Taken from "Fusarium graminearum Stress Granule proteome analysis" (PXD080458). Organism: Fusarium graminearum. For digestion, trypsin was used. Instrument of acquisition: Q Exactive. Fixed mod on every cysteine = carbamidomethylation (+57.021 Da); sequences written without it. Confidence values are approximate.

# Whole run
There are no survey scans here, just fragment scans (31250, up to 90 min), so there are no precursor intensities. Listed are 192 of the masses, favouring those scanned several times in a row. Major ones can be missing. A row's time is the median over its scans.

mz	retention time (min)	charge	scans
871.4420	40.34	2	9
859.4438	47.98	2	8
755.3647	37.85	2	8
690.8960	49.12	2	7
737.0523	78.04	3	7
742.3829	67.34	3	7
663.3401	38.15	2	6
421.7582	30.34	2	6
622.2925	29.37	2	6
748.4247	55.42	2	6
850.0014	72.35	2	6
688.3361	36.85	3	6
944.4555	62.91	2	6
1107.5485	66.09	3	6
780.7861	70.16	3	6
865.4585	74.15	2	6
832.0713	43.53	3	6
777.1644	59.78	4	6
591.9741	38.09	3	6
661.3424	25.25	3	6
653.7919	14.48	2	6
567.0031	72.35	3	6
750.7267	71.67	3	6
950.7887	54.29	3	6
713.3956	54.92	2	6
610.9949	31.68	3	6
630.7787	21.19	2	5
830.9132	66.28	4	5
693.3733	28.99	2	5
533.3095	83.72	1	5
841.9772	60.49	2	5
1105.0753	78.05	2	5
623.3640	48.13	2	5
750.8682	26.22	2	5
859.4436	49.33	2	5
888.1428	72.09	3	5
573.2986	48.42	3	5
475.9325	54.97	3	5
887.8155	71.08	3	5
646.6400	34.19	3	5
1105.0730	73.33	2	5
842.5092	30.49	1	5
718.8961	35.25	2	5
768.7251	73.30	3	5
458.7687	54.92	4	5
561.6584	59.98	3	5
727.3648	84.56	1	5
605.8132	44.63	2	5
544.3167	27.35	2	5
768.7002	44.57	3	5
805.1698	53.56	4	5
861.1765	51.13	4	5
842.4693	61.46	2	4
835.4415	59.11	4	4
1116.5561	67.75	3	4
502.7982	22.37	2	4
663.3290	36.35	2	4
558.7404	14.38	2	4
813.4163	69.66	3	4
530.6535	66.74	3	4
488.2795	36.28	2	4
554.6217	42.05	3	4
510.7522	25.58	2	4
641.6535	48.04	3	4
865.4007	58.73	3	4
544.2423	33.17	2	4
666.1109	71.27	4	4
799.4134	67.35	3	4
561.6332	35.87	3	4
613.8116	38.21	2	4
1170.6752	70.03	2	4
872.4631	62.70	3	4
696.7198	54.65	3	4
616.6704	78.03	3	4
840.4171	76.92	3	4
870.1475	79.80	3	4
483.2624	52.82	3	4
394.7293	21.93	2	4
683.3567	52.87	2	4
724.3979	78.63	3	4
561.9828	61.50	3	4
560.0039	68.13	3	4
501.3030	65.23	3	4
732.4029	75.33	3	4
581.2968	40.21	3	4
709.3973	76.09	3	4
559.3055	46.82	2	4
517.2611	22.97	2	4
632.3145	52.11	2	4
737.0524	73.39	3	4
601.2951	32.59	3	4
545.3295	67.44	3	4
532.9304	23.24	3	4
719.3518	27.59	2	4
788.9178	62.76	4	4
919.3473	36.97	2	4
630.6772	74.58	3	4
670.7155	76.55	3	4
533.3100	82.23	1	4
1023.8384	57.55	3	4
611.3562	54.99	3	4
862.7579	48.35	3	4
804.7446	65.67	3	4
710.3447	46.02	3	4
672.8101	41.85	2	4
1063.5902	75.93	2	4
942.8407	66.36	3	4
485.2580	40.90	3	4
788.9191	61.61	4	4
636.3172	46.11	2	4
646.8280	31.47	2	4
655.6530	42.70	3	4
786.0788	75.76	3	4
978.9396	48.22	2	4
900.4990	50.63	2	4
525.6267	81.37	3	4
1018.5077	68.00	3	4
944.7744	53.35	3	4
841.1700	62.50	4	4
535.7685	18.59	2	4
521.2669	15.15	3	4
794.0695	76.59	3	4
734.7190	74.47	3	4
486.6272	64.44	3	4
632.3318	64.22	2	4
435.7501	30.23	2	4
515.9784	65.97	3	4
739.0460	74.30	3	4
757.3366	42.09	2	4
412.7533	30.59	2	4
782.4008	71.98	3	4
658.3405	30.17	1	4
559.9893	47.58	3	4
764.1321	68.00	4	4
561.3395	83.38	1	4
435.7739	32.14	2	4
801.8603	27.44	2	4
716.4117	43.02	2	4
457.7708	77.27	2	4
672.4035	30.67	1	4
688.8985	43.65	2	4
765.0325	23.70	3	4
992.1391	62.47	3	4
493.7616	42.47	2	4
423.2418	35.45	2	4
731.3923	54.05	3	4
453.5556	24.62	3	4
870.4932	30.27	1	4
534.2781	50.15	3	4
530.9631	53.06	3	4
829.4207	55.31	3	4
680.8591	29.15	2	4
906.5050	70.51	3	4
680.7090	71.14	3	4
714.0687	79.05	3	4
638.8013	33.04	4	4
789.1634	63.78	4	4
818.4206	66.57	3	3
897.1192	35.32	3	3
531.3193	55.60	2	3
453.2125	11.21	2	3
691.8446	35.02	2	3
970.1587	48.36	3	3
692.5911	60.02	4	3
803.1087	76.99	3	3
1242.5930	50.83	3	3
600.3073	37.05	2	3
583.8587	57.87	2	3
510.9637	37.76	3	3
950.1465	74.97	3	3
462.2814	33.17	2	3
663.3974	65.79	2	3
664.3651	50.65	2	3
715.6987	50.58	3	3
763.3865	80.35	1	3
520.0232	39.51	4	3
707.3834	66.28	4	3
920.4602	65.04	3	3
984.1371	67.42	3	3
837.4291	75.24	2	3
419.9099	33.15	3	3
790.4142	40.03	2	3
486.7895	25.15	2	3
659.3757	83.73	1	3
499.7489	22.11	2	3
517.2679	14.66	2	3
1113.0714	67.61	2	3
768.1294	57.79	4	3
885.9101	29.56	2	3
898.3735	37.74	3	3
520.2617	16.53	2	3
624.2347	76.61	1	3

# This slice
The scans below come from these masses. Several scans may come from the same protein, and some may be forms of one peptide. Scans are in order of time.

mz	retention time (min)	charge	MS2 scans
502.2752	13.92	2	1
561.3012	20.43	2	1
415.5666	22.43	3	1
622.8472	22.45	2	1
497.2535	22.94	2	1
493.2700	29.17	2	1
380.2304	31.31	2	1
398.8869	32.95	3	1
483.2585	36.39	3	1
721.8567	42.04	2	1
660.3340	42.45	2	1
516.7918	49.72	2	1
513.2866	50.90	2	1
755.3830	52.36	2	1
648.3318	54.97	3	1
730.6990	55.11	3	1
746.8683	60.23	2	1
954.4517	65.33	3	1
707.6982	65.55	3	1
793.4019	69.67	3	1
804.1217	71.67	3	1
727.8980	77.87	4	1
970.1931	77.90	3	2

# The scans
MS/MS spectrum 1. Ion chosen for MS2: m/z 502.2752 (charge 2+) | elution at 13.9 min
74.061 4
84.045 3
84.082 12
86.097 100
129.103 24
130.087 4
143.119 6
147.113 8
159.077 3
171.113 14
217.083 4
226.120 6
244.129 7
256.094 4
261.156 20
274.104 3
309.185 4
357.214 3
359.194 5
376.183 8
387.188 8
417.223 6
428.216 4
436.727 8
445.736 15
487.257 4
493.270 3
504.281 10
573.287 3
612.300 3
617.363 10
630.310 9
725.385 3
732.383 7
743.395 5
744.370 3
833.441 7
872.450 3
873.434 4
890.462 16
Putative IDs:
* IGTDIKDNK - 99%
Annotation:
- 74.061: imm. T
- 84.082: imm. K-NH3
- 86.097: imm. L/I
- 129.103: y1-H2O
- 130.087: y1-NH3
- 143.119: a2
- 147.113: y1
- 159.077: int(GT)
- 171.113: b2
- 217.083: int(TD)
- 244.129: y2-NH3
- 256.094: int(GTD-H2O)
- 261.156: y2
- 274.104: int(GTD)
- 309.185: y5(2+)
- 357.214: int(DIK)
- 359.194: a4
- 376.183: y3
- 387.188: b4
- 417.223: y7(2+)
- 436.727: y8-H2O(2+)
- 445.736: y8(2+)
- 487.257: y4-NH3
- 493.270: parent-H2O(2+)
- 504.281: y4
- 617.363: y5
- 725.385: b7-H2O
- 743.395: b7
- 833.441: y7
- 872.450: y8-H2O
- 873.434: y8-NH3
- 890.462: y8

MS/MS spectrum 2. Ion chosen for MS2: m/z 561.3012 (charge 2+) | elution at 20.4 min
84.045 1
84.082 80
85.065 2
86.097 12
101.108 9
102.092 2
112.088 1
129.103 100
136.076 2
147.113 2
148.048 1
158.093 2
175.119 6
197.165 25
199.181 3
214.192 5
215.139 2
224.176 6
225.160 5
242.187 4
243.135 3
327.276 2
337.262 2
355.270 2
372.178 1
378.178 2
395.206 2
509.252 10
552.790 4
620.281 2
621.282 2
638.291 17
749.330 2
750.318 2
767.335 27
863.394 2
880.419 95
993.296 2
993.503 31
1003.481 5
Putative IDs:
* KILEENYGR - 99%
Annotation:
- 84.045: imm. E-H2O
- 84.082: imm. K-NH3
- 86.097: imm. L/I
- 101.108: a1
- 112.088: imm. R-NH3
- 136.076: imm. Y
- 158.093: y1-NH3
- 175.119: y1
- 214.192: a2
- 215.139: int(LE-CO)
- 224.176: b2-H2O
- 225.160: b2-NH3
- 242.187: b2
- 243.135: int(LE)
- 327.276: a3
- 337.262: b3-H2O
- 355.270: b3
- 372.178: int(LEE)
- 378.178: y3-NH3
- 395.206: y3
- 509.252: y4
- 552.790: parent-NH3(2+)
- 620.281: y5-H2O
- 638.291: y5
- 749.330: y6-H2O
- 767.335: y6
- 863.394: y7-NH3
- 880.419: y7
- 993.503: y8

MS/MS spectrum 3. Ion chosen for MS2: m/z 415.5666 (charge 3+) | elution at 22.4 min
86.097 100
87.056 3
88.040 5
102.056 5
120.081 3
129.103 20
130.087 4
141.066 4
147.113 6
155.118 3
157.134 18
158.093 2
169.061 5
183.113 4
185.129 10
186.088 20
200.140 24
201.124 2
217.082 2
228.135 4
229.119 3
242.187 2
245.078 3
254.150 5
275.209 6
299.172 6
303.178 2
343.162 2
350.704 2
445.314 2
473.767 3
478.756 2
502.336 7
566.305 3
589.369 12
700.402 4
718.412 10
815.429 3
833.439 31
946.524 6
Putative IDs:
* IANIDESGGLKK - 99%
Annotation:
- 86.097: imm. L/I
- 87.056: imm. N
- 88.040: imm. D
- 102.056: imm. E
- 129.103: y1-H2O
- 130.087: y1-NH3
- 147.113: y1
- 157.134: a2
- 158.093: int(AN-CO)
- 185.129: b2
- 186.088: int(AN)
- 200.140: int(NI-CO)
- 201.124: int(ID-CO)
- 217.082: int(ES)
- 228.135: int(NI)
- 229.119: int(ID)
- 242.187: int(LK)
- 245.078: int(DE)
- 275.209: y2
- 299.172: b3
- 343.162: int(NID)
- 350.704: y7-H2O(2+)
- 445.314: y4
- 473.767: y9(2+)
- 502.336: y5
- 566.305: y11(2+)
- 589.369: y6
- 700.402: y7-H2O
- 718.412: y7
- 815.429: y8-H2O
- 833.439: y8
- 946.524: y9

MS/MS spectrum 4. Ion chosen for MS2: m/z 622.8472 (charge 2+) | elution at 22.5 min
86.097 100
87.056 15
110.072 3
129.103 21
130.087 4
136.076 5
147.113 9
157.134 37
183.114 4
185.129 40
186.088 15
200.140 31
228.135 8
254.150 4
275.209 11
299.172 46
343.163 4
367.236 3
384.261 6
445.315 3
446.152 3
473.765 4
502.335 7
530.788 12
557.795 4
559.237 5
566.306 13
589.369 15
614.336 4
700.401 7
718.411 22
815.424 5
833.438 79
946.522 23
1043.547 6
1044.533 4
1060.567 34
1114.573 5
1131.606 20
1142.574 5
Same neutral mass as scan 3, in a different charge state and at about the same time. The peaks in common include scan 3's y4, y5, y6, y7, y8, y9, y9(2+) and y11(2+).
Putative IDs:
* IANIDESGGLKK - 99%
Annotation:
- 86.097: imm. L/I
- 87.056: imm. N
- 129.103: y1-H2O
- 130.087: y1-NH3
- 147.113: y1
- 157.134: a2
- 185.129: b2
- 186.088: int(AN)
- 200.140: int(NI-CO)
- 228.135: int(NI)
- 275.209: y2
- 299.172: b3
- 343.163: int(NID)
- 445.315: y4
- 473.765: y9(2+)
- 502.335: y5
- 530.788: y10(2+)
- 557.795: y11-NH3(2+)
- 566.306: y11(2+)
- 589.369: y6
- 614.336: parent-NH3(2+)
- 700.401: y7-H2O
- 718.411: y7
- 815.424: y8-H2O
- 833.438: y8
- 946.522: y9
- 1043.547: y10-NH3
- 1060.567: y10
- 1114.573: y11-NH3
- 1131.606: y11

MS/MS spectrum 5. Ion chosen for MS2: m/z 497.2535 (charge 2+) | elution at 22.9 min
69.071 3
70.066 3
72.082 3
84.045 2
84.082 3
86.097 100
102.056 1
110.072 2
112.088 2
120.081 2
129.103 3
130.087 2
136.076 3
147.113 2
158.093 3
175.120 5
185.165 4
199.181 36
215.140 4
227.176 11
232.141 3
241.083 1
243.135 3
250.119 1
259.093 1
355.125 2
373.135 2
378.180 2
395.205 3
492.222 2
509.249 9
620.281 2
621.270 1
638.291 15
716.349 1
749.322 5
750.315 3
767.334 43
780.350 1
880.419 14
Against scan 2, the neutral mass is about 128.10 Da lighter. The peaks in common include that scan's y1, y3, y4, y5, y6 and y7. Moved by the same mass: scan 2's b3 to 227.176 (b2 here).
Putative IDs:
* ILEENYGR - 99%
Annotation:
- 84.045: imm. E-H2O
- 86.097: imm. L/I
- 102.056: imm. E
- 112.088: imm. R-NH3
- 136.076: imm. Y
- 158.093: y1-NH3
- 175.120: y1
- 199.181: a2
- 215.140: int(LE-CO)
- 227.176: b2
- 232.141: y2
- 241.083: int(EE-H2O)
- 243.135: int(LE)
- 259.093: int(EE)
- 355.125: int(EEN-H2O)
- 373.135: int(EEN)
- 378.180: y3-NH3
- 395.205: y3
- 492.222: y4-NH3
- 509.249: y4
- 620.281: y5-H2O
- 621.270: y5-NH3
- 638.291: y5
- 749.322: y6-H2O
- 767.334: y6
- 880.419: y7

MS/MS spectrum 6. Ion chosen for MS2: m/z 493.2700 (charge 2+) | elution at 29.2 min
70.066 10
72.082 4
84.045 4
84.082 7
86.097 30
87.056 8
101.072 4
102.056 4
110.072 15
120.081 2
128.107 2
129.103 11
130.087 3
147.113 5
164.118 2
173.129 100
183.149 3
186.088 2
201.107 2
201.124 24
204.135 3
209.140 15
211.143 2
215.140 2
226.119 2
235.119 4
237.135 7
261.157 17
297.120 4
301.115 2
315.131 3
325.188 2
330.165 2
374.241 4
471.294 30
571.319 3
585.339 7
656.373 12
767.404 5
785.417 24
Putative IDs:
* SLEANPLGGK - 99%
Annotation:
- 70.066: imm. P
- 84.045: imm. E-H2O
- 84.082: imm. K-NH3
- 86.097: imm. L/I
- 87.056: imm. N
- 102.056: imm. E
- 129.103: y1-H2O
- 130.087: y1-NH3
- 147.113: y1
- 173.129: a2
- 183.149: int(PL-CO)
- 186.088: int(AN)
- 201.124: b2
- 204.135: y2
- 211.143: int(PL)
- 261.157: y3
- 297.120: int(EAN-H2O)
- 315.131: int(EAN)
- 325.188: int(NPL)
- 330.165: b3
- 374.241: y4
- 471.294: y5
- 585.339: y6
- 656.373: y7
- 767.404: y8-H2O
- 785.417: y8

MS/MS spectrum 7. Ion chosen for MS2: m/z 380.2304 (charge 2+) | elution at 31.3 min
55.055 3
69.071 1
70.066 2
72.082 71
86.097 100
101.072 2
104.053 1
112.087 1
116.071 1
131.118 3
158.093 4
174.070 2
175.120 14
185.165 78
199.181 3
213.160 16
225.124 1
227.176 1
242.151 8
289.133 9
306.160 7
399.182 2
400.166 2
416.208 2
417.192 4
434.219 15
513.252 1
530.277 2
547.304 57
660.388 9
Putative IDs: unknown

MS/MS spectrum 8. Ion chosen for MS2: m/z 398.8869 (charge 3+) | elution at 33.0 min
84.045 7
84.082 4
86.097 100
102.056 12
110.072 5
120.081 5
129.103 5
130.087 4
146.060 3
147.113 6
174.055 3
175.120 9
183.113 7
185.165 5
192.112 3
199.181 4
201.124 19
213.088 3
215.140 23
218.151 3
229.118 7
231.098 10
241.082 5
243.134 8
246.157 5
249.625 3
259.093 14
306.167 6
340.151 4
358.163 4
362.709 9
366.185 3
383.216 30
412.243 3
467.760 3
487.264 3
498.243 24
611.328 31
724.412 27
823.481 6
Putative IDs:
* LEEVLLDHAR - 99%
Annotation:
- 84.045: imm. E-H2O
- 86.097: imm. L/I
- 102.056: imm. E
- 110.072: imm. H
- 175.120: y1
- 192.112: y3(2+)
- 201.124: int(EV-CO)
- 215.140: a2
- 229.118: int(EV)
- 231.098: int(EE-CO)
- 241.082: int(EE-H2O)
- 243.134: b2
- 246.157: y2
- 249.625: y4(2+)
- 259.093: int(EE)
- 306.167: y5(2+)
- 340.151: int(EEV-H2O)
- 358.163: int(EEV)
- 362.709: y6(2+)
- 366.185: y3-NH3
- 383.216: y3
- 412.243: y7(2+)
- 467.760: y8-H2O(2+)
- 498.243: y4
- 611.328: y5
- 724.412: y6
- 823.481: y7

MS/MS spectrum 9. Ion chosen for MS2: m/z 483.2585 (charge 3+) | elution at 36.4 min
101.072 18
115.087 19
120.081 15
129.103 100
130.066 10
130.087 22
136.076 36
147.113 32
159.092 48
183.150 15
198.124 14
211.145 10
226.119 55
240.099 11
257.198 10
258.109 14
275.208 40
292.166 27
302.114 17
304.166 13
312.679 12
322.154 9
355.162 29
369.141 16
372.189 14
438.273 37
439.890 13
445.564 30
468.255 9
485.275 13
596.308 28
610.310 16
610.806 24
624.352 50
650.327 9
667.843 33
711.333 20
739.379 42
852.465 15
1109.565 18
Putative IDs:
* LPQEQLDWYKK - 99%
Annotation:
- 101.072: imm. Q
- 129.103: y1-H2O
- 130.087: y1-NH3
- 136.076: imm. Y
- 147.113: y1
- 159.092: imm. W
- 183.150: a2
- 198.124: int(PQ-CO)
- 211.145: b2
- 226.119: int(PQ)
- 240.099: int(QE-H2O)
- 257.198: y2-H2O
- 258.109: int(QE)
- 275.208: y2
- 292.166: int(YK)
- 302.114: int(DW)
- 304.166: y4-NH3(2+)
- 312.679: y4(2+)
- 355.162: int(PQE)
- 438.273: y3
- 445.564: y10(3+)
- 596.308: b5
- 610.310: y9-H2O(2+)
- 610.806: y9-NH3(2+)
- 624.352: y4
- 667.843: y10(2+)
- 711.333: int(PQEQLD)
- 739.379: y5
- 852.465: y6
- 1109.565: y8

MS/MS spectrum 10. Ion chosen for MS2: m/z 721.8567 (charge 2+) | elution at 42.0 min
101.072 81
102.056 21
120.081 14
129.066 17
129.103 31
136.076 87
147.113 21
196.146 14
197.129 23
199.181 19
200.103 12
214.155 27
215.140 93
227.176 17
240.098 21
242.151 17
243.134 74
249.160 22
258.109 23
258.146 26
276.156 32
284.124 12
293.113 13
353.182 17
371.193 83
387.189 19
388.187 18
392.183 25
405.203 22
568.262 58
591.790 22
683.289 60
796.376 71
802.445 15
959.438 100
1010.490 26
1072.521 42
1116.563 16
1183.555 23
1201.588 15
Putative IDs:
* LEQLYLDYEEK - 99%
Annotation:
- 101.072: imm. Q
- 102.056: imm. E
- 129.103: y1-H2O
- 136.076: imm. Y
- 147.113: y1
- 214.155: int(QL-CO)
- 215.140: a2
- 240.098: int(EQ-H2O)
- 242.151: int(QL)
- 243.134: b2
- 258.109: int(EQ)
- 258.146: y2-H2O
- 276.156: y2
- 293.113: int(YE)
- 353.182: b3-H2O
- 371.193: b3
- 387.189: y3-H2O
- 392.183: int(YLD)
- 405.203: y3
- 568.262: y4
- 591.790: y9-H2O(2+)
- 683.289: y5
- 796.376: y6
- 959.438: y7
- 1072.521: y8
- 1183.555: y9-NH3

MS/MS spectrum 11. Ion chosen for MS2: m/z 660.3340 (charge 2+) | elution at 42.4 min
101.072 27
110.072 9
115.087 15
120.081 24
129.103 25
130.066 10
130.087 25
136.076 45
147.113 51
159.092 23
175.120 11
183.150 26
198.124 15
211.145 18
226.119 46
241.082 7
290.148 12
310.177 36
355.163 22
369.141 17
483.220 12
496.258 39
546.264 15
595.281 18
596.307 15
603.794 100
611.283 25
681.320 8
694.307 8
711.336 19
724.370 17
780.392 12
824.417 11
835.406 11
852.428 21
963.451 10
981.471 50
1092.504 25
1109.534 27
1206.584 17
Relative to scan 9, this peptide measures about 128.10 Da lighter. The peaks in common include that scan's b2, b5 and y1. Shifted by that mass: that scan's y3 to 310.177 (y2 here), y4 to 496.258 (y3 here), y5 to 611.283 (y4 here), y6 to 724.370 (y5 here), y8 to 981.471 (y7 here).
Putative IDs:
* LPQEQLDWYK - 99%
Annotation:
- 101.072: imm. Q
- 129.103: y1-H2O
- 130.087: y1-NH3
- 136.076: imm. Y
- 147.113: y1
- 159.092: imm. W
- 183.150: a2
- 198.124: int(PQ-CO)
- 211.145: b2
- 226.119: int(PQ)
- 310.177: y2
- 355.163: int(PQE)
- 483.220: int(PQEQ)
- 496.258: y3
- 546.264: y8-H2O(2+)
- 595.281: y9-NH3(2+)
- 596.307: b5
- 603.794: y9(2+)
- 611.283: y4
- 711.336: int(PQEQLD)
- 724.370: y5
- 824.417: b7
- 835.406: y6-NH3
- 852.428: y6
- 963.451: y7-H2O
- 981.471: y7
- 1092.504: y8-NH3
- 1109.534: y8
- 1206.584: y9

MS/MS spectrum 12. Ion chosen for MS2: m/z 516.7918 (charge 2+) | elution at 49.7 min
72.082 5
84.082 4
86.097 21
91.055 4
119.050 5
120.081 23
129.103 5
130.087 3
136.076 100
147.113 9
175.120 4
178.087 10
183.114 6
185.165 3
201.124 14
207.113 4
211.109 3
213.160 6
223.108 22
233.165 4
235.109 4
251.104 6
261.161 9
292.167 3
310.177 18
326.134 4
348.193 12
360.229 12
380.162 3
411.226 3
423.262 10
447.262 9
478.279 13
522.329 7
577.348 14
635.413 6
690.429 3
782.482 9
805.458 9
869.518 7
Putative IDs:
* YSFIVIYK - 99%
Annotation:
- 72.082: imm. V
- 84.082: imm. K-NH3
- 86.097: imm. L/I
- 120.081: imm. F
- 129.103: y1-H2O
- 130.087: y1-NH3
- 136.076: imm. Y
- 147.113: y1
- 185.165: int(IV-CO)
- 207.113: int(SF-CO)
- 213.160: int(IV)
- 223.108: a2
- 233.165: int(FI-CO)
- 235.109: int(SF)
- 251.104: b2
- 261.161: int(FI)
- 292.167: y2-H2O
- 310.177: y2
- 348.193: int(SFI)
- 360.229: int(FIV)
- 380.162: b3-H2O
- 423.262: y3
- 447.262: int(SFIV)
- 522.329: y4
- 635.413: y5
- 782.482: y6
- 869.518: y7

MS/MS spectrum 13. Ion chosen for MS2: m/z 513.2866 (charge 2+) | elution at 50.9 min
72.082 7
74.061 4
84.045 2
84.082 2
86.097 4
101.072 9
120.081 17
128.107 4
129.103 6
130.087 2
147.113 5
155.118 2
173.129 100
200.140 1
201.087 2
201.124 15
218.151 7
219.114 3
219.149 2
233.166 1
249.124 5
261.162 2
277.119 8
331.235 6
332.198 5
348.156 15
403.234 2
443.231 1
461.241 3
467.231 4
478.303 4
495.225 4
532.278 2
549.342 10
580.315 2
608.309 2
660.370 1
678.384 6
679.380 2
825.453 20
Putative IDs:
* TVFEAFLAK - 99%
Annotation:
- 72.082: imm. V
- 74.061: a1
- 84.045: imm. E-H2O
- 84.082: imm. K-NH3
- 86.097: imm. L/I
- 120.081: imm. F
- 129.103: y1-H2O
- 130.087: y1-NH3
- 147.113: y1
- 173.129: a2
- 200.140: y2-H2O
- 201.087: int(EA)
- 201.124: b2
- 218.151: y2
- 219.114: int(AF)
- 233.166: int(FL-CO)
- 249.124: int(FE-CO)
- 261.162: int(FL)
- 277.119: int(FE)
- 331.235: y3
- 332.198: int(AFL)
- 348.156: int(FEA)
- 403.234: int(AFLA)
- 461.241: int(EAFL)
- 478.303: y4
- 495.225: int(FEAF)
- 549.342: y5
- 660.370: y6-H2O
- 678.384: y6
- 825.453: y7

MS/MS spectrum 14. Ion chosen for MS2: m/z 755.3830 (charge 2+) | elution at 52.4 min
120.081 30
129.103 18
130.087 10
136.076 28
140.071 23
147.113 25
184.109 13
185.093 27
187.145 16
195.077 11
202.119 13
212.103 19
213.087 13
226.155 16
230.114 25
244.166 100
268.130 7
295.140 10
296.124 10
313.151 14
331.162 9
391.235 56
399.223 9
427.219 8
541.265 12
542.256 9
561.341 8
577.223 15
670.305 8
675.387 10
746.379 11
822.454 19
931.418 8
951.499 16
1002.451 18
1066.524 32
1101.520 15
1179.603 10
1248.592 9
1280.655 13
Putative IDs:
* QTTLDEFNAVFPK - 99%
Annotation:
- 120.081: imm. F
- 129.103: y1-H2O
- 130.087: y1-NH3
- 147.113: y1
- 202.119: a2
- 212.103: b2-H2O
- 213.087: b2-NH3
- 226.155: y2-H2O
- 230.114: b2
- 244.166: y2
- 313.151: b3-H2O
- 331.162: b3
- 391.235: y3
- 427.219: b4-NH3
- 541.265: b5-H2O
- 561.341: y5
- 670.305: b6-H2O
- 675.387: y6
- 746.379: parent-H2O(2+)
- 822.454: y7
- 931.418: b8-H2O
- 951.499: y8
- 1002.451: b9-H2O
- 1066.524: y9
- 1101.520: b10-H2O
- 1179.603: y10
- 1248.592: b11-H2O
- 1280.655: y11

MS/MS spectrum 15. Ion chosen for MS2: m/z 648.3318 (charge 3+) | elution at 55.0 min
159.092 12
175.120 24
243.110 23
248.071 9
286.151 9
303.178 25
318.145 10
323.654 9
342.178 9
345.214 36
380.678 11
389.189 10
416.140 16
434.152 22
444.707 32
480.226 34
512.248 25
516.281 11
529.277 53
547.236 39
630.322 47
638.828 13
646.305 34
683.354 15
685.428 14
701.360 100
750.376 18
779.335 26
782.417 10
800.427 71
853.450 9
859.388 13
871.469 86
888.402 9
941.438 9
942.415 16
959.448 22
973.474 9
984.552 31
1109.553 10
Putative IDs:
* CSWLVNQALAVATPEQR - 99%
Annotation:
- 159.092: imm. W
- 175.120: y1
- 243.110: int(NQ)
- 248.071: b2
- 286.151: y2-NH3
- 303.178: y2
- 342.178: y6-H2O(2+)
- 416.140: b3-H2O
- 434.152: b3
- 512.248: y4-NH3
- 529.277: y4
- 547.236: b4
- 630.322: y5
- 646.305: b5
- 683.354: y6-H2O
- 701.360: y6
- 782.417: y7-H2O
- 800.427: y7
- 853.450: y8-H2O
- 871.469: y8
- 888.402: b7
- 941.438: b8-H2O
- 942.415: b8-NH3
- 959.448: b8
- 984.552: y9

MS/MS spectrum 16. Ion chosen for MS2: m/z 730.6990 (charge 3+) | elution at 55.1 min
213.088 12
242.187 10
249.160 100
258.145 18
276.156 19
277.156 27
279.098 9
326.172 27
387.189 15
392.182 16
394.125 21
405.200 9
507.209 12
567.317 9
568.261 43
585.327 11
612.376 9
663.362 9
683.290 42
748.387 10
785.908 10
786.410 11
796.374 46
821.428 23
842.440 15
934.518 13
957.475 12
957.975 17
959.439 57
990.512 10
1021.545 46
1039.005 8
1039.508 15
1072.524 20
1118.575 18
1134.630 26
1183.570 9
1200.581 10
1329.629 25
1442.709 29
Compared with scan 10, this peptide measures about 747.38 Da heavier. Recurring here: scan 10's y2, y3, y4, y5, y6, y7 and y8. Shifted by that mass: scan 10's b2 to 990.512 (b8 here), b3 to 1118.575 (b9 here).
Putative IDs:
* LYDDLKLEQLYLDYEEK - 99%
Annotation:
- 242.187: int(LK)
- 249.160: a2
- 258.145: y2-H2O
- 276.156: y2
- 277.156: b2
- 279.098: int(YD)
- 387.189: y3-H2O
- 392.182: b3
- 394.125: int(YDD)
- 405.200: y3
- 507.209: b4
- 568.261: y4
- 683.290: y5
- 748.387: b6
- 785.908: y12(2+)
- 786.410: y12(2+)+i
- 796.374: y6
- 957.475: y15(2+)
- 957.975: b15(2+)
- 959.439: y7
- 990.512: b8
- 1039.005: y16(2+)
- 1039.508: y16(2+)+i
- 1072.524: y8
- 1118.575: b9
- 1200.581: y9
- 1329.629: y10
- 1442.709: y11

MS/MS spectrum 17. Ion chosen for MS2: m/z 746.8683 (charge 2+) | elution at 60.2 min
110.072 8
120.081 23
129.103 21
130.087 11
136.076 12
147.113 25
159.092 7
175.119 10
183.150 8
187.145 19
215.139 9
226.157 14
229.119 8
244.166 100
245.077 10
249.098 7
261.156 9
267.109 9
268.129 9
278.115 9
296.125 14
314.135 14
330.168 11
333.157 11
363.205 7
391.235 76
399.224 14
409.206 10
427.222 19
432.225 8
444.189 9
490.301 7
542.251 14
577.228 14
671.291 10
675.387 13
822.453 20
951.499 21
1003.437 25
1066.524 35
Compared with scan 14, this peptide measures about 17.03 Da lighter. Shared peaks include scan 14's y1, y2, y3, y6, y7, y8 and y9. Moved by the same mass: scan 14's b3 to 314.135.
Putative IDs:
* (pyro)-QTTLDEFNAVFPK - 99%
Annotation:
- 120.081: imm. F
- 129.103: y1-H2O
- 130.087: y1-NH3
- 147.113: y1
- 187.145: int(TL-CO)
- 215.139: int(TL)
- 226.157: y2-H2O
- 229.119: int(LD)
- 244.166: y2
- 245.077: int(DE)
- 296.125: b3-H2O
- 314.135: b3
- 330.168: int(TLD)
- 333.157: int(FNA)
- 391.235: y3
- 399.224: a4
- 409.206: b4-H2O
- 427.222: b4
- 432.225: int(FNAV)
- 490.301: y4
- 542.251: b5
- 671.291: b6
- 675.387: y6
- 822.453: y7
- 951.499: y8
- 1003.437: b9
- 1066.524: y9

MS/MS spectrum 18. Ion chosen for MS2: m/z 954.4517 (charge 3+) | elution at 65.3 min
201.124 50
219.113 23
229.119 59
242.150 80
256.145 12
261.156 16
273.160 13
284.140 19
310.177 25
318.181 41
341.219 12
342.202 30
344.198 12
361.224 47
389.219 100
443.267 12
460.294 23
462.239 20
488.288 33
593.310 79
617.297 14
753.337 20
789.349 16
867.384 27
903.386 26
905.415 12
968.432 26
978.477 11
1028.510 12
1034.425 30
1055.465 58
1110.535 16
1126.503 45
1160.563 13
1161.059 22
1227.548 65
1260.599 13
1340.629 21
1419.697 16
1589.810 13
Putative IDs: no confident match

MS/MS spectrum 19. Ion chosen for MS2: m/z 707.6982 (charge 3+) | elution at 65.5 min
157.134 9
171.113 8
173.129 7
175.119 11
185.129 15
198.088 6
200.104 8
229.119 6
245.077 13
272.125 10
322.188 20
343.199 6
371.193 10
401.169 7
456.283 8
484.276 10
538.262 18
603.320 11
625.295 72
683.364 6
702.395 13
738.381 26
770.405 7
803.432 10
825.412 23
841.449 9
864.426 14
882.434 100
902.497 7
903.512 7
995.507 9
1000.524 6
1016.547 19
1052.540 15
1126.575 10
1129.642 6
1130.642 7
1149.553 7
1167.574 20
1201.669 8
Putative IDs: not identified

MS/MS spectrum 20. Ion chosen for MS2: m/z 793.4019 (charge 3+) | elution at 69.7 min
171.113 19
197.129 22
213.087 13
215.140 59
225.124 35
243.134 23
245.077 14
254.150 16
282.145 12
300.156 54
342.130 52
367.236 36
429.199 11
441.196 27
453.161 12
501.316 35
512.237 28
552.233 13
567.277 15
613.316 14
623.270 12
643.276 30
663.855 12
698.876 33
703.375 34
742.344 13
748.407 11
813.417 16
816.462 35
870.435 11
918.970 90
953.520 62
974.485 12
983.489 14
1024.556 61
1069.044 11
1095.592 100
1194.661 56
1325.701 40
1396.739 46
Putative IDs:
* ELGLEPDEVAMVAAHLSDLAAAR - 99%
Annotation:
- 171.113: int(LG)
- 213.087: int(PD)
- 215.140: a2
- 225.124: b2-H2O
- 243.134: b2
- 245.077: int(DE)
- 282.145: b3-H2O
- 300.156: b3
- 342.130: int(EPD)
- 441.196: int(PDEV)
- 501.316: y5
- 512.237: int(PDEVA)
- 643.276: int(PDEVAM)
- 698.876: y14(2+)
- 703.375: y7
- 748.407: y15(2+)
- 816.462: y8
- 870.435: y17(2+)
- 918.970: y18(2+)
- 953.520: y9
- 974.485: y19-H2O(2+)
- 983.489: y19(2+)
- 1024.556: y10
- 1095.592: y11
- 1194.661: y12
- 1325.701: y13
- 1396.739: y14

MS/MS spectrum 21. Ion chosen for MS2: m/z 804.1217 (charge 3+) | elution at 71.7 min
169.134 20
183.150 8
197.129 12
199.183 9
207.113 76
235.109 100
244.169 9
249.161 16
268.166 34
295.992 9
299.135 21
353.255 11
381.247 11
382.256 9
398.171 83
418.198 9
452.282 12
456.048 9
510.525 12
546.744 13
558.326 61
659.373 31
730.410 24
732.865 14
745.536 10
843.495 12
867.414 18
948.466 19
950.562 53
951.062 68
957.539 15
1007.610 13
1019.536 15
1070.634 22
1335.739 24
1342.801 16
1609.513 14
Putative IDs:
* SFYLPVALALHQLNLATPSNLK - 90%
Annotation:
- 169.134: int(PV-CO)
- 197.129: int(PV)
- 207.113: a2
- 235.109: b2
- 268.166: int(PVA)
- 299.135: int(PSN)
- 398.171: b3
- 558.326: y5
- 659.373: y6
- 730.410: y7
- 843.495: y8
- 950.562: y18(2+)
- 951.062: y18(2+)+i
- 957.539: y9
- 1070.634: y10
- 1335.739: y12

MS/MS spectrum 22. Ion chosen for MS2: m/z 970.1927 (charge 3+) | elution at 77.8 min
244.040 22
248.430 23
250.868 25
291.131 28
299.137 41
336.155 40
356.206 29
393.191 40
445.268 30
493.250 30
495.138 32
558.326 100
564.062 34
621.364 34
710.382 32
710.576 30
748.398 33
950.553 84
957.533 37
Against scan 21, the neutral mass is about 498.21 Da heavier. Shared peaks include that scan's y5, y9 and y18(2+).
Putative IDs:
* TAYYSFYLPVALALHQLNLATPSNLK - 60%
* something else - 40%
Annotation:
- 299.137: int(PSN)
- 336.155: b3
- 493.250: int(HQLN)
- 558.326: y5
- 950.553: y18(2+)
- 957.533: y9

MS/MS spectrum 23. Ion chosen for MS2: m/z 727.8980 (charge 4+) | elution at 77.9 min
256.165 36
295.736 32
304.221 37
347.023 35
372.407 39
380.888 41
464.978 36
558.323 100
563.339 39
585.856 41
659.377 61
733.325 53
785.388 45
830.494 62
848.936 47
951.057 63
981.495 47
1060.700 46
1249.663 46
Relative to scan 21, this peptide measures about 498.22 Da heavier. The peaks in common include that scan's y5 and y6. Moved by the same mass: scan 21's b2 to 733.325 (b6 here).
Putative IDs:
* TAYYSFYLPVALALHQLNLATPSNLK - 60%
* something else - 40%
Annotation:
- 256.165: int(ALA)
- 558.323: y5
- 659.377: y6
- 733.325: b6

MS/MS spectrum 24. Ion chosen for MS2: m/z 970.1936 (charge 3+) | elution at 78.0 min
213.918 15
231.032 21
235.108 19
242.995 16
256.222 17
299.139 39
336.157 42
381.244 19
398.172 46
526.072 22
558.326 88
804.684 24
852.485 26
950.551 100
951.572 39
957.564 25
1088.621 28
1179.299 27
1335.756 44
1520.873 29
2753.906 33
Relative to scan 21, the neutral mass is about 498.22 Da heavier. Recurring here: that scan's y5, y12 and y18(2+).
Putative IDs:
* TAYYSFYLPVALALHQLNLATPSNLK - 60%
* something else - 40%
Annotation:
- 235.108: int(AY)
- 336.157: b3
- 398.172: int(AYY)
- 558.326: y5
- 852.485: y16(2+)
- 950.551: y18(2+)
- 1088.621: y20(2+)
- 1335.756: y12

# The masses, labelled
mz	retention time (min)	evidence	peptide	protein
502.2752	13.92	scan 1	IGTDIKDNK	ERG20
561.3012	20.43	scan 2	KILEENYGR	ERG20
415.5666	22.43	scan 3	IANIDESGGLKK	ERG20
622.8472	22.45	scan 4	IANIDESGGLKK	ERG20
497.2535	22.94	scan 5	ILEENYGR	ERG20
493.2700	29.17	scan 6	SLEANPLGGK	ERG20
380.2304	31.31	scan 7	unknown	-
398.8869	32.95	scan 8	LEEVLLDHAR	ERG20
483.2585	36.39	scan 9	LPQEQLDWYKK	ERG20
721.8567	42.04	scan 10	LEQLYLDYEEK	ERG20
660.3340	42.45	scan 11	LPQEQLDWYK	ERG20
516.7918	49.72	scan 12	YSFIVIYK	ERG20
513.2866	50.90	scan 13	TVFEAFLAK	ERG20
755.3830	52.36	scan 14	QTTLDEFNAVFPK	ERG20
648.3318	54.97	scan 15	CSWLVNQALAVATPEQR	ERG20
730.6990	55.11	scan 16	LYDDLKLEQLYLDYEEK	ERG20
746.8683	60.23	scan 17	(pyro)-QTTLDEFNAVFPK	ERG20
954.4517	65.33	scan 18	unknown	-
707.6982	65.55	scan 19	unknown	-
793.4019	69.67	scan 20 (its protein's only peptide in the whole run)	ELGLEPDEVAMVAAHLSDLAAAR	Haloacid dehalogenase (A0A2H3G111) (rests on one peptide)
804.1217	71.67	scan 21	SFYLPVALALHQLNLATPSNLK	ERG20
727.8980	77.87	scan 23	TAYYSFYLPVALALHQLNLATPSNLK (uncertain)	ERG20, if the peptide is right
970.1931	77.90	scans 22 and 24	TAYYSFYLPVALALHQLNLATPSNLK (uncertain)	ERG20, if the peptide is right

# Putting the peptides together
- Scans 1, 2, 3, 4, 5, 6, 8, 9, 10, 11, 12, 13, 14, 15, 16, 17 and 21: 15 peptides of Farnesyl pyrophosphate synthase ERG20 (ERG20, V6RG22, Gibberella zeae). These scans cover residues 4-26, 30-50, 185-192, 197-218, 250-284, 296-312 and 321-341 of its 347 residues. Scans 22, 23 and 24 may belong here too.